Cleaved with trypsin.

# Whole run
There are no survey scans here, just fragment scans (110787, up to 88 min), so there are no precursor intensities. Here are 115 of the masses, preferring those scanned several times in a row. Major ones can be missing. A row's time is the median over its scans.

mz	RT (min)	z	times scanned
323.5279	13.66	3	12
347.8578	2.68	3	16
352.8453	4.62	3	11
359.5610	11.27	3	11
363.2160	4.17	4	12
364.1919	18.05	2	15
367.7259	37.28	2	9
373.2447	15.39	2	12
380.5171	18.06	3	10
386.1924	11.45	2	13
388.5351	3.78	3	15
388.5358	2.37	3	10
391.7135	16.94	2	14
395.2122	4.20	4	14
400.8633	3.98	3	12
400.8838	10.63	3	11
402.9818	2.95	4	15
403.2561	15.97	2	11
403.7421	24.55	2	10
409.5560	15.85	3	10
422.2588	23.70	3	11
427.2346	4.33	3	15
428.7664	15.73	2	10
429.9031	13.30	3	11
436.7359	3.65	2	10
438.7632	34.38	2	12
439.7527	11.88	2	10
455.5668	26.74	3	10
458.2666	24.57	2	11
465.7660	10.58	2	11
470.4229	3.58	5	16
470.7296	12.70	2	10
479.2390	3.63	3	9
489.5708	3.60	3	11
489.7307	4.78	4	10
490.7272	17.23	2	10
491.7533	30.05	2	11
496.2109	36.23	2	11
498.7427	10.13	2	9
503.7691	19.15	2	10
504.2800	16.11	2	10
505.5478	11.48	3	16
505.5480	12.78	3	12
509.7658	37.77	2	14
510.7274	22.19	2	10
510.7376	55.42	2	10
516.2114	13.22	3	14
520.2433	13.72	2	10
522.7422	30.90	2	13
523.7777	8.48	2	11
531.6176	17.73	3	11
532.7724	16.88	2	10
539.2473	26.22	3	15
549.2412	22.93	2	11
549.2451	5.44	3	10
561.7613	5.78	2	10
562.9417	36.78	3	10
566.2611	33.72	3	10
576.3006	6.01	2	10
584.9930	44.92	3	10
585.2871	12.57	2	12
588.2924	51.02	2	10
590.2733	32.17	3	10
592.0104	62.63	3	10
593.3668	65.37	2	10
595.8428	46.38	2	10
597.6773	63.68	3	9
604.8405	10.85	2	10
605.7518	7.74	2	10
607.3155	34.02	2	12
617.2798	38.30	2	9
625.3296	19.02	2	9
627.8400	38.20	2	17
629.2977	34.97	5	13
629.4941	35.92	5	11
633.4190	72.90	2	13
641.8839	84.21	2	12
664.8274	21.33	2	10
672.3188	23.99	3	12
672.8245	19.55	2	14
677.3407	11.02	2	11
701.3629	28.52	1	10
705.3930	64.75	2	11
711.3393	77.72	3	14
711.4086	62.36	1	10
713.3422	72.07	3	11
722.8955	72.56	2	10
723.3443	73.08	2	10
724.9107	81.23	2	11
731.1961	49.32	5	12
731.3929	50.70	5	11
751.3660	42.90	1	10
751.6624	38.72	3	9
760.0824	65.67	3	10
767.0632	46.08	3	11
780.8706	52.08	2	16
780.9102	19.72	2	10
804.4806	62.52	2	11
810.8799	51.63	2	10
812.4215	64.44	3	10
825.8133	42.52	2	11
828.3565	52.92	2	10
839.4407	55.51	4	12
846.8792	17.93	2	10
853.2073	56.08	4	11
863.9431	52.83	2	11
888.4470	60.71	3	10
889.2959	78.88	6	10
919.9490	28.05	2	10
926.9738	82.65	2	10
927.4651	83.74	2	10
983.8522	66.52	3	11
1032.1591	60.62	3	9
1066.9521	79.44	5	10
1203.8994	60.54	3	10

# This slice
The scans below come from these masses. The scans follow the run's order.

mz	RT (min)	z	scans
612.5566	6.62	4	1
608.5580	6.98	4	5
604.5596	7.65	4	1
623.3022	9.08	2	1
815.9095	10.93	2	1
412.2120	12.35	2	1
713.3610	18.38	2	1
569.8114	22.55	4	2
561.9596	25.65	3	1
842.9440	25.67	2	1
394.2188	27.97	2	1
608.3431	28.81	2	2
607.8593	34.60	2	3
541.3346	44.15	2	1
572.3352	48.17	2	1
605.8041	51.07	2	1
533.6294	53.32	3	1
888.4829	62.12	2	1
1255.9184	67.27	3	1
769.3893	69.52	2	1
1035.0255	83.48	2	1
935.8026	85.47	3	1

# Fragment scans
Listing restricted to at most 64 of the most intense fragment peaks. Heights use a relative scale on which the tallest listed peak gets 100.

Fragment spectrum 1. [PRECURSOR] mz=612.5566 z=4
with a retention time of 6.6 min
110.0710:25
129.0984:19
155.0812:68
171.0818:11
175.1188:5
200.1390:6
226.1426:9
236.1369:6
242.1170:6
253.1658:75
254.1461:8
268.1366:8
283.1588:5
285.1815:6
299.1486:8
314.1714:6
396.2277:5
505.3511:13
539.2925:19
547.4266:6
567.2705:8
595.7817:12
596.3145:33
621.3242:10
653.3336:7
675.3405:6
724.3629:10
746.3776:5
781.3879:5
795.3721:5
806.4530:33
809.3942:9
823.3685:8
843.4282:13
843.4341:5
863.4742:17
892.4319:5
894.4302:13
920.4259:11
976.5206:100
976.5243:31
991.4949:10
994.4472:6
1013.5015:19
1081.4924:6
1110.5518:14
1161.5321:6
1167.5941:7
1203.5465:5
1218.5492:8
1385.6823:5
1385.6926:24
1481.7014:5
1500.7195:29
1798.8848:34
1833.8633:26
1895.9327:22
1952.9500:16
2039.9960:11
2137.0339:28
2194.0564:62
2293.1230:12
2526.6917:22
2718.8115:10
Sequences that fit:
1. GPVGPSGPP(ox)GKDGASGHP(ox)GPIGPP(ox)GPR [60%]
Peaks accounted for:
- y1, 175.1188
- y5, 539.2925
- y6, 596.3145
- y8, 806.4530
- y9, 863.4742
- y10, 976.5206
- y15, 1385.6926
- y16, 1500.7195
- y18 2+, 843.4282
- y19, 1798.8848
- y20, 1895.9327
- y21, 1952.9500
- y22, 2039.9960
- y23, 2137.0339
- y24, 2194.0564
- y25, 2293.1230
- b2, 155.0812
- b3, 254.1461
- b3-H2O, 236.1369
- imm(H), 110.0710

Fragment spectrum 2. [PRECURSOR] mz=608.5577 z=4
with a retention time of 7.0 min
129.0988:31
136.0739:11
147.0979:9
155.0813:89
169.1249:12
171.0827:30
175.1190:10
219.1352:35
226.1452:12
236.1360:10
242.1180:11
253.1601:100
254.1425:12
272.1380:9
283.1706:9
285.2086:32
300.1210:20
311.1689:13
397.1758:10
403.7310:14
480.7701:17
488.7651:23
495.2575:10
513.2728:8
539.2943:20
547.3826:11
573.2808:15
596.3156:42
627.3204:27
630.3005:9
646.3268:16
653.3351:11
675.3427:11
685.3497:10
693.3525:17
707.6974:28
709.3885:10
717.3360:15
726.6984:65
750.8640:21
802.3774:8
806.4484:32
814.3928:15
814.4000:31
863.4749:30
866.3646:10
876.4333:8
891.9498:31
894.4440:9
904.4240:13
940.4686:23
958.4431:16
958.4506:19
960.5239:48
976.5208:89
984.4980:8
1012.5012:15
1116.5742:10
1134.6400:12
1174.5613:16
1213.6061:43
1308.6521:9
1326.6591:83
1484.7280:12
Sequences that fit:
1. GPVGPSGPPGKDGASGHP(ox)GPIGPP(ox)GPR [60%]
Peaks accounted for:
- y1, 175.1190
- y5, 539.2943
- y6, 596.3156
- y8, 806.4484
- y8 2+, 403.7310
- y9, 863.4749
- y10, 976.5208
- y10 2+, 488.7651
- y15 2+, 693.3525
- y16 2+, 750.8640
- y19 2+, 891.9498
- y20 2+, 940.4686
- y20 3+, 627.3204
- y21 3+, 646.3268
- y22 2+, 1012.5012
- y22 3+, 675.3427
- y24 3+, 726.6984
- b2, 155.0813
- b4, 311.1689
- b6, 495.2575
- b3-H2O, 236.1360

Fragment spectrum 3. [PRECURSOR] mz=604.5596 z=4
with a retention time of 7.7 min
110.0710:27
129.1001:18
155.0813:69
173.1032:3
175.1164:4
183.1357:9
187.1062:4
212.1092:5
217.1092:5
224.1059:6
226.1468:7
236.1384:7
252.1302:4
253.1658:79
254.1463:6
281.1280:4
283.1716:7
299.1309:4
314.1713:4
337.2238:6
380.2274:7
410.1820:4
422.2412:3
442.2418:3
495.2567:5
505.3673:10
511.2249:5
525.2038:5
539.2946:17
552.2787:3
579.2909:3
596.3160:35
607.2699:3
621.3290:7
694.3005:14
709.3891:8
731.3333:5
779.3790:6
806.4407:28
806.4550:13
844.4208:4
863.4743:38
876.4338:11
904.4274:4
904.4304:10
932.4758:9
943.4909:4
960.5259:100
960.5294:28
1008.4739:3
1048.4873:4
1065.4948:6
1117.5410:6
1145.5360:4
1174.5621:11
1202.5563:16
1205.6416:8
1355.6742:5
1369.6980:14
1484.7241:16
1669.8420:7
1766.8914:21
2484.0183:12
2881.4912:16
Sequences that fit:
1. GPVGPSGPPGKDGASGHPGPIGPP(ox)GPR [70%]
Peaks accounted for:
- y1, 175.1164
- y4, 442.2418
- y5, 539.2946
- y6, 596.3160
- y8, 806.4550
- y9, 863.4743
- y10, 960.5259
- y13 2+, 621.3290
- y15, 1369.6980
- y16, 1484.7241
- y18, 1669.8420
- y19, 1766.8914
- y20 2+, 932.4758
- b2, 155.0813
- b3, 254.1463
- b6, 495.2567
- b7, 552.2787
- y6-NH3, 579.2909
- y10-NH3, 943.4909
- b3-H2O, 236.1384
- PPGK internal, 380.2274
- PGPIG internal, 422.2412
- imm(H), 110.0710

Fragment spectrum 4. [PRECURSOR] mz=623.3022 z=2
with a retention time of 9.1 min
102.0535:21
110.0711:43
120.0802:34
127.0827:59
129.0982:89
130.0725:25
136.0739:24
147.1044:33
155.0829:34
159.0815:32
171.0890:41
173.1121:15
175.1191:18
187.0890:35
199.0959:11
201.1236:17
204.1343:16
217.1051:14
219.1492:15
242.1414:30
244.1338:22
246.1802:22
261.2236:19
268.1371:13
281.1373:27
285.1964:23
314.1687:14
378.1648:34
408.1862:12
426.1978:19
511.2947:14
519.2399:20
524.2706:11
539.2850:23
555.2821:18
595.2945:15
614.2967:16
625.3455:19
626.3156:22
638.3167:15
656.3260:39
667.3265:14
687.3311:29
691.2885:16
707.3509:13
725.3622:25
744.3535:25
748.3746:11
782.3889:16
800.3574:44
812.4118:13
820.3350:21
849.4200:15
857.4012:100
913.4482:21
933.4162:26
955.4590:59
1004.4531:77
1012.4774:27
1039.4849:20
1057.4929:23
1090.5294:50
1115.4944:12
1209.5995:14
Sequences that fit:
1. LQALEEEEER [90%]
Peaks accounted for:
- y1, 175.1191
- y5, 691.2885
- y6, 820.3350
- y7, 933.4162
- y8, 1004.4531
- y9-NH3, 1115.4944
- b6-NH3, 667.3265
- precursor-H2O 2+, 614.2967
- imm(E), 102.0535

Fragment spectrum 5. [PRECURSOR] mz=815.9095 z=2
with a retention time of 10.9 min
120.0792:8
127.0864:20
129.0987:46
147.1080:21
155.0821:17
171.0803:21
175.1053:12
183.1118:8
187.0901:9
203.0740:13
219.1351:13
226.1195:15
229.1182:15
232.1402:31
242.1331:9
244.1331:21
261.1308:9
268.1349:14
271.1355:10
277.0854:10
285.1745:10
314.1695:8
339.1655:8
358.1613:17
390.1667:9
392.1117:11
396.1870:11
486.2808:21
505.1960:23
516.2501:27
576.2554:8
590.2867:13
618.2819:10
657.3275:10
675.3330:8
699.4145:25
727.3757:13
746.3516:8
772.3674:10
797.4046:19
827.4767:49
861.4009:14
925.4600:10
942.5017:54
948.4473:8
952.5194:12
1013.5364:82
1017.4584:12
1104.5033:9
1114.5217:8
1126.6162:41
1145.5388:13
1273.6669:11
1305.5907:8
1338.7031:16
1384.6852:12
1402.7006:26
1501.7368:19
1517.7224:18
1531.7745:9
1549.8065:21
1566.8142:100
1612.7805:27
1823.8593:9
Sequences that fit:
1. LDEM(ox)LADQGRPLEK [99%]
Peaks accounted for:
- y6, 699.4145
- y7, 827.4767
- y8, 942.5017
- y9, 1013.5364
- y10, 1126.6162
- y11, 1273.6669
- y12, 1402.7006
- y13, 1517.7224
- b2, 229.1182
- b3, 358.1613
- b4, 505.1960
- b5, 618.2819
- b10, 1145.5388
- y12-CH4SO, 1338.7031
- y12-H2O, 1384.6852
- a5, 590.2867
- EM(ox)L internal, 390.1667
- DEM(ox) internal, 392.1117

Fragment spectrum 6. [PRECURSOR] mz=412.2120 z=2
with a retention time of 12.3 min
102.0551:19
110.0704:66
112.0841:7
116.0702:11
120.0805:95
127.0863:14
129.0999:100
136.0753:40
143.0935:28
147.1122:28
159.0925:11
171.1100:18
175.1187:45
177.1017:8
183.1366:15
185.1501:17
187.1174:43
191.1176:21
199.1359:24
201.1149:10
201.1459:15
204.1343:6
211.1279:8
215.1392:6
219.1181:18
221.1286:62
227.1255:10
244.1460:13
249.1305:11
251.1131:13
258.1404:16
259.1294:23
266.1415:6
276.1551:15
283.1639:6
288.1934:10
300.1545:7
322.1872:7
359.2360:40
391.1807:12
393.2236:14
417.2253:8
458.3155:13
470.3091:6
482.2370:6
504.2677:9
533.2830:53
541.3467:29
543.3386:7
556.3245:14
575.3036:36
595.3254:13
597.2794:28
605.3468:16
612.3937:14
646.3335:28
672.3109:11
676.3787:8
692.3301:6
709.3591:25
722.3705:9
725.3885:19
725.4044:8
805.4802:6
Sequences that fit:
1. TFALDEK [95%]
Peaks accounted for:
- y1, 147.1122
- y2, 276.1551
- y3, 391.1807
- y4, 504.2677
- y5, 575.3036
- y6, 722.3705
- y2-H2O, 258.1404
- y2-NH3, 259.1294
- a2, 221.1286
- ALD internal, 300.1545
- imm(E), 102.0551
- imm(F), 120.0805

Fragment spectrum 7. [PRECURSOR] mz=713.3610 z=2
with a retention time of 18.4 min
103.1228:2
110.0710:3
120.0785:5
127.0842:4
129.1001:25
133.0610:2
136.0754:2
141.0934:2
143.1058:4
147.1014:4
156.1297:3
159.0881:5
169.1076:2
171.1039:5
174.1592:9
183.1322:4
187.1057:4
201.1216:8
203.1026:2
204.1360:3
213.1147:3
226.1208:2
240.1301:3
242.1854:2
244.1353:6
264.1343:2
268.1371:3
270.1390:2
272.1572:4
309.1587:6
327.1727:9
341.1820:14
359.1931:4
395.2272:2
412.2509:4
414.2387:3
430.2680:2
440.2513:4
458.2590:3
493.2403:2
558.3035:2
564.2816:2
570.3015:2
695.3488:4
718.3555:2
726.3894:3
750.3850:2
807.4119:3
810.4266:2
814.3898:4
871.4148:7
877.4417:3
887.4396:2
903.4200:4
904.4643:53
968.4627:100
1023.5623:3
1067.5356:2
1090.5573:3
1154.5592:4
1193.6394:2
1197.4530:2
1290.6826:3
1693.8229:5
Sequences that fit:
1. TGISVPGPM(ox)GPSGPR [85%]
2. TGISVPGP(ox)MGPSGPR [15%]
The site of the modification is ambiguous.
Peaks accounted for (first sequence):
- y6, 570.3015
- y8, 814.3898
- y9, 871.4148
- y10, 968.4627
- y11, 1067.5356
- b3, 272.1572
- b4, 359.1931
- b5, 458.2590
- b13, 1154.5592
- y9-CH4SO, 807.4119
- y10-CH4SO, 904.4643
- b4-H2O, 341.1820
- b5-H2O, 440.2513
- b13-CH4SO, 1090.5573
- a5, 430.2680

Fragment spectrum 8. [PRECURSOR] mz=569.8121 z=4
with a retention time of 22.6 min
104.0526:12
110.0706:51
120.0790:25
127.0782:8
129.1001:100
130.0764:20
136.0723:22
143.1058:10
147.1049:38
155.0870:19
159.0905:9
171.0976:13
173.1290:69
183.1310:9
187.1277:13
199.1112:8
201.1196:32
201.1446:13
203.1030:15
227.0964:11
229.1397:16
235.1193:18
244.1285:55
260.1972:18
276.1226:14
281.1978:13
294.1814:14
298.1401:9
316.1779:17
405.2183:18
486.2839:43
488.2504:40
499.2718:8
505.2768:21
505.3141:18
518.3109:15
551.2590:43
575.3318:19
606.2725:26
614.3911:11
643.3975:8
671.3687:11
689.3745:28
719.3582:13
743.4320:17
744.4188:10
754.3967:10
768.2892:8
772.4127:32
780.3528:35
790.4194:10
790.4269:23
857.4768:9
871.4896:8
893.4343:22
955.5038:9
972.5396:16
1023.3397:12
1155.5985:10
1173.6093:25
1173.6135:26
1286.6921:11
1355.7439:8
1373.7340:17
Sequences that fit:
1. HPVALGNTLSISNTQEKPELK [99%]
Peaks accounted for:
- y2, 260.1972
- y4, 486.2839
- y5, 614.3911
- y6, 743.4320
- y7, 871.4896
- y8, 972.5396
- y10, 1173.6093
- y11, 1286.6921
- y12, 1373.7340
- b2, 235.1193
- b4, 405.2183
- b5, 518.3109
- b6, 575.3318
- b7, 689.3745
- b8, 790.4194
- y8-NH3, 955.5038
- y10-H2O, 1155.5985
- b3-H2O, 316.1779
- b7-H2O, 671.3687
- b8-H2O, 772.4127
- b12-NH3, 1173.6135
- imm(H), 110.0706

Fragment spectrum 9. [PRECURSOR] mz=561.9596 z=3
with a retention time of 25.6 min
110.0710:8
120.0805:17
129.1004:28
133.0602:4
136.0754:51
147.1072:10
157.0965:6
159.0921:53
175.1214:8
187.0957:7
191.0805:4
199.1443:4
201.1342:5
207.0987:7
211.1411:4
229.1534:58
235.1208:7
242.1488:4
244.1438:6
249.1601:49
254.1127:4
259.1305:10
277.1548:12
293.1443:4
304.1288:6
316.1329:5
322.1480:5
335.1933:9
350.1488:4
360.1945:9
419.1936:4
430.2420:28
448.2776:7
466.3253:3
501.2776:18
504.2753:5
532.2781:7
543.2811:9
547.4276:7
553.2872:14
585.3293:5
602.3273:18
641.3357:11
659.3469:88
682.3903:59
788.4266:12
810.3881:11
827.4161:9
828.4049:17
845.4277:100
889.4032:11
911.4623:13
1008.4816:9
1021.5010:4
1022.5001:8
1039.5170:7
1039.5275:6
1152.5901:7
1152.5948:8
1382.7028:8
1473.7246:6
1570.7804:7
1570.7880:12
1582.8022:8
Sequences that fit:
1. IPSSFLQNDPHITSK [99%]
Peaks accounted for:
- y3, 335.1933
- y4, 448.2776
- y5, 585.3293
- y6, 682.3903
- y8, 911.4623
- y9, 1039.5170
- y10, 1152.5948
- y13, 1473.7246
- y14, 1570.7880
- b2, 211.1411
- b5, 532.2781
- y3-H2O 2+, 159.0921
- y9-H2O, 1021.5010
- y9-NH3, 1022.5001
- y11-H2O 2+, 641.3357
- DPH internal, 350.1488
- PSSF internal, 419.1936
- imm(H), 110.0710
- imm(F), 120.0805

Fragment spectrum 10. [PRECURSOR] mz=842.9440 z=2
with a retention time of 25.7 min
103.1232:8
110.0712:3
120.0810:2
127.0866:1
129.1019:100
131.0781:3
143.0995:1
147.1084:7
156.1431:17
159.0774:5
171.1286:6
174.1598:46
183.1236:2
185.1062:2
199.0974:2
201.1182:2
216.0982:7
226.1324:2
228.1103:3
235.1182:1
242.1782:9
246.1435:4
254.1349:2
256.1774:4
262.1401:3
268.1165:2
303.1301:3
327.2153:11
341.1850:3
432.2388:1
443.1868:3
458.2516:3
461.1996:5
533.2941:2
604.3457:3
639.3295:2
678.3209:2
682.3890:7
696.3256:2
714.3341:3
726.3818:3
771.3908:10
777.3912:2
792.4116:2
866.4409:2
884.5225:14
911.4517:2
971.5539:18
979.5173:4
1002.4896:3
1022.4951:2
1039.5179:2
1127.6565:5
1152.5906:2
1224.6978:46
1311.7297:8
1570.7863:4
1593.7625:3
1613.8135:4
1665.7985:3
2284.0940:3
Sequences that fit:
1. IPSSFLQNDPHITSK at M+1 [75%]
Peaks accounted for:
- y6, 682.3890
- y8, 911.4517
- y9, 1039.5179
- y10, 1152.5906
- y14, 1570.7863
- b9, 1002.4896
- y1-H2O, 129.1019
- y9-NH3, 1022.4951
- y14-NH3 2+, 777.3912
- imm(H), 110.0712
- imm(F), 120.0810

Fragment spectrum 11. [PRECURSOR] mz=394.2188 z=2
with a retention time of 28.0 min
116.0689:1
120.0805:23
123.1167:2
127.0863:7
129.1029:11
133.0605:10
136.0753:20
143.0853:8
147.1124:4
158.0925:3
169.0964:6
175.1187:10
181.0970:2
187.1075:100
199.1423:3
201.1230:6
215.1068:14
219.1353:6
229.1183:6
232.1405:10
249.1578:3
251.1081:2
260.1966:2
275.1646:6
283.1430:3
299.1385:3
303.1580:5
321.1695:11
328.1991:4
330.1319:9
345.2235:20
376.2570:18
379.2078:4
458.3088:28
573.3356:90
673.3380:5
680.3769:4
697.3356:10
Sequences that fit:
1. DVDLLGR [99%]
Peaks accounted for:
- y1, 175.1187
- y2, 232.1405
- y3, 345.2235
- y4, 458.3088
- y5, 573.3356
- b3, 330.1319
- y1-NH3, 158.0925
- y3-NH3, 328.1991
- a2, 187.1075
- DL-CO internal, 201.1230
- DL internal, 229.1183

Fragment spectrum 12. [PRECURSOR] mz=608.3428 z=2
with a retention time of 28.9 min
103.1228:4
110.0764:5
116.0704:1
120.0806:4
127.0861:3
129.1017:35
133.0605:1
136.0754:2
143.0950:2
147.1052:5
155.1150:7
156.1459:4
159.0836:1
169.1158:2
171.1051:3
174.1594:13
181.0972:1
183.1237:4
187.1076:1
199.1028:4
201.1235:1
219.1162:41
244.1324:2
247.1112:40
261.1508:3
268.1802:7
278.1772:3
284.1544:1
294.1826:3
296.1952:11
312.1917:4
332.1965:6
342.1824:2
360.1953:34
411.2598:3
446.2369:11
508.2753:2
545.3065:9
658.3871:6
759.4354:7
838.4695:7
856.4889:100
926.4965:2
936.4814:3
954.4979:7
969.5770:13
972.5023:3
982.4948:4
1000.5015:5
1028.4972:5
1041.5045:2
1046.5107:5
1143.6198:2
Sequences that fit:
1. M(ox)VIPTIVNAGGK [99%]
Peaks accounted for:
- y4, 332.1965
- y5, 446.2369
- y6, 545.3065
- y7, 658.3871
- y8, 759.4354
- y9, 856.4889
- y10, 969.5770
- b2, 247.1112
- b3, 360.1953
- y1-H2O, 129.1017
- y2-NH3, 187.1076
- y3-NH3, 244.1324
- y9-H2O, 838.4695
- b3-CH4SO, 296.1952
- b3-H2O, 342.1824
- a2, 219.1162
- IPT-H2O internal, 294.1826
- IPT internal, 312.1917
- VIPT internal, 411.2598

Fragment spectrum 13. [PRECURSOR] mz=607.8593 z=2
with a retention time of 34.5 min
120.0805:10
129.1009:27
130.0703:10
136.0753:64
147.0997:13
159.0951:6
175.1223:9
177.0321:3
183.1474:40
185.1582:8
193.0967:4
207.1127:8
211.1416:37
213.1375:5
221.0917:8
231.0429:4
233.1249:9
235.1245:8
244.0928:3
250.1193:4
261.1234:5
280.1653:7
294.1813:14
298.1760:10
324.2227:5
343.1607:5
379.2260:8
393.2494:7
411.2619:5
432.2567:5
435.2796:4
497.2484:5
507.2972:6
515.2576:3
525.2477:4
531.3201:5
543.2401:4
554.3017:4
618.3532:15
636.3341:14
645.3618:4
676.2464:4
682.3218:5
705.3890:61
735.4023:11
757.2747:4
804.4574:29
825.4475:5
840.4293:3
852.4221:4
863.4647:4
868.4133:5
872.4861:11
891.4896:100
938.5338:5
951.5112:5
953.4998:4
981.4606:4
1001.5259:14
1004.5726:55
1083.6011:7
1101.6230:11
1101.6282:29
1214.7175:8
Sequences that fit:
1. LPLSVSSVSAVR [99%]
Peaks accounted for:
- y1, 175.1223
- y4, 432.2567
- y5, 531.3201
- y6, 618.3532
- y7, 705.3890
- y8, 804.4574
- y9, 891.4896
- y10, 1004.5726
- y11, 1101.6282
- b2, 211.1416
- b3, 324.2227
- b4, 411.2619
- y11-H2O, 1083.6011
- b4-H2O, 393.2494
- a2, 183.1474
- precursor, 1214.7175
- PLS-H2O internal, 280.1653
- PLS internal, 298.1760

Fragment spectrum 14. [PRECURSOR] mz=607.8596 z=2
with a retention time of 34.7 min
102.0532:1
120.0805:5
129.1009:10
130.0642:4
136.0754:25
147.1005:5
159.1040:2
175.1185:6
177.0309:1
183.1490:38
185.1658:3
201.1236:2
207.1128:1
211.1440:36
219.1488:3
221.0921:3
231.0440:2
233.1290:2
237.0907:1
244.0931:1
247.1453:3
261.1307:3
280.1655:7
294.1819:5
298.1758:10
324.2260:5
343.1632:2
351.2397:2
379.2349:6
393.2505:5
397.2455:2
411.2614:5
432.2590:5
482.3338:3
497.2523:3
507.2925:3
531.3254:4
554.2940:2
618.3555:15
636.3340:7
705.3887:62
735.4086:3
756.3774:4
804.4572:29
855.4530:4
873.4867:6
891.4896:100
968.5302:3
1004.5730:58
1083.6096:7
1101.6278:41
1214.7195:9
Same precursor as scan 13 and at about the same time. Recurring here: scan 13's y4, y5, y6, y7, y8, y9, y10 and y11.
Sequences that fit:
1. LPLSVSSVSAVR [99%]
Peaks accounted for:
- y1, 175.1185
- y4, 432.2590
- y5, 531.3254
- y6, 618.3555
- y7, 705.3887
- y8, 804.4572
- y9, 891.4896
- y10, 1004.5730
- y11, 1101.6278
- b2, 211.1440
- b3, 324.2260
- b4, 411.2614
- y9-H2O, 873.4867
- y11-H2O, 1083.6096
- b4-H2O, 393.2505
- a2, 183.1490
- LS internal, 201.1236
- PLS-H2O internal, 280.1655
- PLS internal, 298.1758
- PLSV internal, 397.2455

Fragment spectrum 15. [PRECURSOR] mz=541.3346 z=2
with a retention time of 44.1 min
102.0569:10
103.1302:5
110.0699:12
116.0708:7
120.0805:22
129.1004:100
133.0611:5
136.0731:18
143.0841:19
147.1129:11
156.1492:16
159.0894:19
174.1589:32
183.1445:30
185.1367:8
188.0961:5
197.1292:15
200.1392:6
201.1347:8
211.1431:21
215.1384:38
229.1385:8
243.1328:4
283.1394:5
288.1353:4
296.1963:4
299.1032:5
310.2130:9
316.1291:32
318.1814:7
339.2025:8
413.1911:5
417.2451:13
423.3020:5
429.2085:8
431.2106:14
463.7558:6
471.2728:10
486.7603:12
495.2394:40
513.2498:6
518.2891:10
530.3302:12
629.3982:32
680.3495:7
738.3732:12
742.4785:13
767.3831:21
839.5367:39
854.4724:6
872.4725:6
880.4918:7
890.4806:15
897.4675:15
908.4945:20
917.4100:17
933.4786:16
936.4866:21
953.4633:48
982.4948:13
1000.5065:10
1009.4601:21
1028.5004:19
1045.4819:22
Sequences that fit:
1. ELPIVLVGNK [50%]
2. EIPLVLVGNK [50%]
I/L variants: identical fragment masses.
Peaks accounted for (first sequence):
- y1, 147.1129
- y3, 318.1814
- y4, 417.2451
- y5, 530.3302
- y6, 629.3982
- y7, 742.4785
- y8, 839.5367
- b2, 243.1328
- a1, 102.0569
- a2, 215.1384

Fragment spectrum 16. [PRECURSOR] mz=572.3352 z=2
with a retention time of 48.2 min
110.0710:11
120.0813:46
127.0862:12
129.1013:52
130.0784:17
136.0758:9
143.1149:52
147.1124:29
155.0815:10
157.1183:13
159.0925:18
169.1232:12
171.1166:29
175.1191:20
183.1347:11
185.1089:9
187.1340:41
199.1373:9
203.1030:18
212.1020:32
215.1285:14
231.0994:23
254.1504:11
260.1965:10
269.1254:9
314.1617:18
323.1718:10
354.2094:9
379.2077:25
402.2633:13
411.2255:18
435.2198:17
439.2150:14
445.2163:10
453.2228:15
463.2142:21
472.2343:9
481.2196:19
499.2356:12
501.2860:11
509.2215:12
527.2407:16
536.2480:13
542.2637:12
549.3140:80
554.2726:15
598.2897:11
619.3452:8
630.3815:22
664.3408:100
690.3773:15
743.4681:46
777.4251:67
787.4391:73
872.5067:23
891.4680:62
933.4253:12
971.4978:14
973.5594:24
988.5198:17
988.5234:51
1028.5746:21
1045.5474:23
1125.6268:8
Sequences that fit:
1. GLTELDIAALK [90%]
Peaks accounted for:
- y1, 147.1124
- y2, 260.1965
- y6, 630.3815
- y7, 743.4681
- y8, 872.5067
- y9, 973.5594
- y1-H2O, 129.1013
- b3-H2O, 254.1504

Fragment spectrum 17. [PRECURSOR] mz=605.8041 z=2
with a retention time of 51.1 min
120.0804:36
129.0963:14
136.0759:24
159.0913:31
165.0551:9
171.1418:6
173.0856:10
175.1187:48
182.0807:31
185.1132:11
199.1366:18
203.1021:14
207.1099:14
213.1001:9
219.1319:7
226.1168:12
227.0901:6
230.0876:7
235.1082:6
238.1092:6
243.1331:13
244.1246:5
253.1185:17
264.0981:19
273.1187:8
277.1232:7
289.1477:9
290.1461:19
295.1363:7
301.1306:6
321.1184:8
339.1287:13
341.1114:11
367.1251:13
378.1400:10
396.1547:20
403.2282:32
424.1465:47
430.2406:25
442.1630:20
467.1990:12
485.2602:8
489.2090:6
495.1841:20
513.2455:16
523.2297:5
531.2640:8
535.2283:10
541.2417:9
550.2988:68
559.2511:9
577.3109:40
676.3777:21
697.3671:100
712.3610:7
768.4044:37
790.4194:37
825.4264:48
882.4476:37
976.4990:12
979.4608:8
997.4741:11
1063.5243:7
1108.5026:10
Sequences that fit:
1. FSWNVFPASR [99%]
Peaks accounted for:
- y1, 175.1187
- y4, 430.2406
- y5, 577.3109
- y6, 676.3777
- y7, 790.4194
- y8, 976.4990
- y9, 1063.5243
- b2, 235.1082
- b4, 535.2283
- a2, 207.1099
- imm(F), 120.0804
- imm(W), 159.0913

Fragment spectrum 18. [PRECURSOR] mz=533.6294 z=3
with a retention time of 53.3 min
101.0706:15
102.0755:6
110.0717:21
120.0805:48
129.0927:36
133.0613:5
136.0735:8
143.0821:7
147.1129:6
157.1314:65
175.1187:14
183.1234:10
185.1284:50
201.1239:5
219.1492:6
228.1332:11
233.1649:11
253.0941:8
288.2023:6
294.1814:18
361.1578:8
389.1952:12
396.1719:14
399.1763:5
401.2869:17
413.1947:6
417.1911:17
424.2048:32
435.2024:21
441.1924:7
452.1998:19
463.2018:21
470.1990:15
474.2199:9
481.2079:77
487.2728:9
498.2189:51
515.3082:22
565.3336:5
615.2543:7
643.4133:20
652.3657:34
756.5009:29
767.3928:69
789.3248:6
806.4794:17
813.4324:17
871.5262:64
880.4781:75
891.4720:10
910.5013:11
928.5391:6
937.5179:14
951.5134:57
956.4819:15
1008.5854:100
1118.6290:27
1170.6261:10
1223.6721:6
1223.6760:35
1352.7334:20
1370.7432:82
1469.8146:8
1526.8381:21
Sequences that fit:
1. AGVFSQHDLEILLR at M+1 [99%]
Peaks accounted for:
- y1, 175.1187
- y2, 288.2023
- y3, 401.2869
- y5, 643.4133
- y6, 756.5009
- y7, 871.5262
- y8, 1008.5854
- y10, 1223.6760
- y11, 1370.7432
- y12, 1469.8146
- y13, 1526.8381
- b3, 228.1332
- y9-H2O, 1118.6290
- y11-H2O, 1352.7334
- a2, 101.0706
- imm(H), 110.0717
- imm(F), 120.0805

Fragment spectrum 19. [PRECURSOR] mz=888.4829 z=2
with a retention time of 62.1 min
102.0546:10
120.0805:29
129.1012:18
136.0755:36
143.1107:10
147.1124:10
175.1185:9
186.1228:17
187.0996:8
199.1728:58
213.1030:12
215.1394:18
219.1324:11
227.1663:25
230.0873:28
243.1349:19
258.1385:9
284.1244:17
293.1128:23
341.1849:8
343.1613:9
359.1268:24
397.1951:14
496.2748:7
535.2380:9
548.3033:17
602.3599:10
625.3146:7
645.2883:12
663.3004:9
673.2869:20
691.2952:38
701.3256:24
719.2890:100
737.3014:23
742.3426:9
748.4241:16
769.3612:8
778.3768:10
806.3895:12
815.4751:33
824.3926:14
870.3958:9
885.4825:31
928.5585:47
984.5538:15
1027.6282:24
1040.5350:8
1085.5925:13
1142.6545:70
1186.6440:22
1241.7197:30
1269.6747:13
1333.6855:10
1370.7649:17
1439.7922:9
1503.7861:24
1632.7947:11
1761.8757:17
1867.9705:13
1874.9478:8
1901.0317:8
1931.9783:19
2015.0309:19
Sequences that fit:
1. ELYEVDVLNVNTLVR [99%]
Peaks accounted for:
- y1, 175.1185
- y5, 602.3599
- y7, 815.4751
- y8, 928.5585
- y9, 1027.6282
- y10, 1142.6545
- y11, 1241.7197
- y12, 1370.7649
- b2, 243.1349
- b4, 535.2380
- a1, 102.0546
- a2, 215.1394
- imm(Y), 136.0755

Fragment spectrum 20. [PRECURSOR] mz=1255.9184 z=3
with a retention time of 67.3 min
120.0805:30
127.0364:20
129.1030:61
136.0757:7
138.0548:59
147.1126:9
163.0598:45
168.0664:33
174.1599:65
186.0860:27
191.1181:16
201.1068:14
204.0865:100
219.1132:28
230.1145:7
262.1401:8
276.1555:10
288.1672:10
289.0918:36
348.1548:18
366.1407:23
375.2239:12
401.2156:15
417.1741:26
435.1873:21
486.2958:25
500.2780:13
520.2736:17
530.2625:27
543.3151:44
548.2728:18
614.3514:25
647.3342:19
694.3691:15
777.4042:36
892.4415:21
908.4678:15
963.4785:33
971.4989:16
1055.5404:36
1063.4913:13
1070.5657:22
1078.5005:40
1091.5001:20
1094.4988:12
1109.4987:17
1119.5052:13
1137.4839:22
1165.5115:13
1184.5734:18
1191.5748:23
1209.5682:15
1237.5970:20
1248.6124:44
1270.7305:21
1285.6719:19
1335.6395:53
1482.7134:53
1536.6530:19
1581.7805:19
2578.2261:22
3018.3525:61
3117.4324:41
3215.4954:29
Sequences that fit:
1. FAESIVVSECTPEAFKECDVVFSGLDADYAGPIEK [99%]
Peaks accounted for:
- y1, 147.1126
- y2, 276.1555
- y4, 486.2958
- y5, 543.3151
- y6, 614.3514
- y8, 892.4415
- y9, 963.4785
- y10, 1078.5005
- y12, 1248.6124
- y13, 1335.6395
- y14, 1482.7134
- y15, 1581.7805
- b2, 219.1132
- b3, 348.1548
- b4, 435.1873
- b5, 548.2728
- b6, 647.3342
- y1-H2O, 129.1030
- b4-H2O, 417.1741
- b5-H2O, 530.2625
- a2, 191.1181
- a5, 520.2736
- imm(F), 120.0805
- imm(Y), 136.0757

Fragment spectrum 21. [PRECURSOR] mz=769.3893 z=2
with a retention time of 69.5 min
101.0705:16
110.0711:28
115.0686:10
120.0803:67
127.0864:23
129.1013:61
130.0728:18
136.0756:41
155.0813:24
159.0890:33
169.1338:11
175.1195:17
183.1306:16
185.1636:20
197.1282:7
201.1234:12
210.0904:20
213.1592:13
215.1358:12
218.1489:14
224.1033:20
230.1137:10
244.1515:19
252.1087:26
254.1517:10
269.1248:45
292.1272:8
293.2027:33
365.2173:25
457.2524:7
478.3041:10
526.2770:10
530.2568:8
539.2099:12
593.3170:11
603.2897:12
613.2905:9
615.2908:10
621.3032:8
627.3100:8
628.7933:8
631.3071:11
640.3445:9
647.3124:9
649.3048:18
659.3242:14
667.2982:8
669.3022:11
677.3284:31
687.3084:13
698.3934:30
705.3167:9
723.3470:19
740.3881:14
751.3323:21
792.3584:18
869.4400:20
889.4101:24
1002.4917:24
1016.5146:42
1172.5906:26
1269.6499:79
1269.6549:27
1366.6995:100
Sequences that fit:
1. NGPPGVFEFDIFAK [99%]
Peaks accounted for:
- y2, 218.1489
- y3, 365.2173
- y4, 478.3041
- y6, 740.3881
- y7, 869.4400
- y8, 1016.5146
- y10, 1172.5906
- y11, 1269.6499
- y12, 1366.6995
- b3, 269.1248
- y1-H2O, 129.1013
- y2-NH3, 201.1234
- PGV internal, 254.1517
- PGVFE internal, 530.2568
- FEFD internal, 539.2099
- PPGVFE internal, 627.3100
- PGVFEF internal, 677.3284
- imm(F), 120.0803

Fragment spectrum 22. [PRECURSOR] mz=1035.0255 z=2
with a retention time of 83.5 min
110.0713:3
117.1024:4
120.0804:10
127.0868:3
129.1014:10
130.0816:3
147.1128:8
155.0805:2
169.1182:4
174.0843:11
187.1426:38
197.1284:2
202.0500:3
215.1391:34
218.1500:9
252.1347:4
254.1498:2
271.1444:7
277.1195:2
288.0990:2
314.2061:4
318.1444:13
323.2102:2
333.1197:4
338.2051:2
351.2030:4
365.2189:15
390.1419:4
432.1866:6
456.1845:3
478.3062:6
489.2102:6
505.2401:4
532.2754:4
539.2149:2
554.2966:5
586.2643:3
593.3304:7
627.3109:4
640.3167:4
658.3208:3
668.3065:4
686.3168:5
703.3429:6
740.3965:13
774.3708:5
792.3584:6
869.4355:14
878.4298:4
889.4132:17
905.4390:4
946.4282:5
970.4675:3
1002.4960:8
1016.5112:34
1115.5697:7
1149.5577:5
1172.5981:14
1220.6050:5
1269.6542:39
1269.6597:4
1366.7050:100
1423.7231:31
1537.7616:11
Compared with scan 21, this peptide measures about 531.27 Da heavier. Shared peaks include scan 21's y3, y4, y6, y7, y8, y10, y11 and y12.
Sequences that fit:
1. TIVW(diox)NGPPGVFEFDIFAK [90%]
Peaks accounted for:
- y1, 147.1128
- y2, 218.1500
- y3, 365.2189
- y4, 478.3062
- y5, 593.3304
- y6, 740.3965
- y7, 869.4355
- y8, 1016.5112
- y9, 1115.5697
- y10, 1172.5981
- y11, 1269.6542
- y12, 1366.7050
- y13, 1423.7231
- y14, 1537.7616
- y15 2+, 878.4298
- b2, 215.1391
- b3, 314.2061
- b4, 532.2754
- b6, 703.3429
- y1-H2O, 129.1014
- b2-H2O, 197.1284
- b6-NH3, 686.3168
- a2, 187.1426
- GP-CO internal, 127.0868
- GP internal, 155.0805
- GPP internal, 252.1347
- PGV internal, 254.1498
- FE internal, 277.1195
- VW(diox) internal, 318.1444
- W(diox)N internal, 333.1197
- PPGV internal, 351.2030
- W(diox)NG internal, 390.1419
- VW(diox)N internal, 432.1866
- VW(diox)NG internal, 489.2102
- FEFD internal, 539.2149
- PPGVFE internal, 627.3109
- imm(F), 120.0804

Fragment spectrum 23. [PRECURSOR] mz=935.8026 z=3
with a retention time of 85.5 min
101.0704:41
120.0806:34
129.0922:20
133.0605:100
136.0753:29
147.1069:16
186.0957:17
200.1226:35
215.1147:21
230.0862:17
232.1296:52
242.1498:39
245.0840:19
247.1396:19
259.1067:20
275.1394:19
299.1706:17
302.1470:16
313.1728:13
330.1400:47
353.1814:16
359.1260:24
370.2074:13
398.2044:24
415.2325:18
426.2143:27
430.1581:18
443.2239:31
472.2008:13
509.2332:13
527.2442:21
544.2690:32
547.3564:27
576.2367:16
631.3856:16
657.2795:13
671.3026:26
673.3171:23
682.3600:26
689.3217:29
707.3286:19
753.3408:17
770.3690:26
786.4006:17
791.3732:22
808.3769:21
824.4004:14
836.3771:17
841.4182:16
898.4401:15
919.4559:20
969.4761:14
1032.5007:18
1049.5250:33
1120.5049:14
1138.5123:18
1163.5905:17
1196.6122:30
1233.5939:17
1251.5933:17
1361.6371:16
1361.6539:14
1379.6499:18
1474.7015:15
Sequences that fit:
1. GSNALTYTSDQLQLLAQVANDELQVN [90%]
Peaks accounted for:
- y1, 133.0605
- y2, 232.1296
- b3, 259.1067
- b4, 330.1400
- b5, 443.2239
- b6, 544.2690
- b7, 707.3286
- b8, 808.3769
- b11, 1138.5123
- b12, 1251.5933
- b13, 1379.6499
- b6-NH3, 527.2442
- b7-H2O, 689.3217
- b11-H2O, 1120.5049
- b12-H2O, 1233.5939
- b13-H2O, 1361.6371
- b14-H2O, 1474.7015
- a4, 302.1470
- a5, 415.2325
- NAL internal, 299.1706
- QLQ internal, 370.2074
- ANDE internal, 430.1581
- NDEL internal, 472.2008
- imm(Q), 101.0704
- imm(Y), 136.0753

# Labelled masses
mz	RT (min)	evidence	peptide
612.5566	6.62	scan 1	GPVGPSGPP(ox)GKDGASGHP(ox)GPIGPP(ox)GPR (uncertain)
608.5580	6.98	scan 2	GPVGPSGPPGKDGASGHP(ox)GPIGPP(ox)GPR (uncertain)
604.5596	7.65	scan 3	GPVGPSGPPGKDGASGHPGPIGPP(ox)GPR (uncertain)
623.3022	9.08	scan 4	LQALEEEEER
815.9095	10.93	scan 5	LDEM(ox)LADQGRPLEK
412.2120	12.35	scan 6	TFALDEK
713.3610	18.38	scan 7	TGISVPGPM(ox)GPSGPR (site uncertain)
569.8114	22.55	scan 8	HPVALGNTLSISNTQEKPELK
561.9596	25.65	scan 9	IPSSFLQNDPHITSK
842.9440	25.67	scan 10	IPSSFLQNDPHITSK at M+1 (uncertain)
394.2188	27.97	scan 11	DVDLLGR
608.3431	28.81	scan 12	M(ox)VIPTIVNAGGK
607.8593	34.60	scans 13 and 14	LPLSVSSVSAVR
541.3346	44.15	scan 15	ELPIVLVGNK (I or L uncertain)
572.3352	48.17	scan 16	GLTELDIAALK
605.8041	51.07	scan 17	FSWNVFPASR
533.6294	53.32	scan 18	AGVFSQHDLEILLR at M+1
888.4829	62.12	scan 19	ELYEVDVLNVNTLVR
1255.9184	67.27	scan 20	FAESIVVSECTPEAFKECDVVFSGLDADYAGPIEK
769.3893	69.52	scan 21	NGPPGVFEFDIFAK
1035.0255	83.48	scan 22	TIVW(diox)NGPPGVFEFDIFAK
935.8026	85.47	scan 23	GSNALTYTSDQLQLLAQVANDELQVN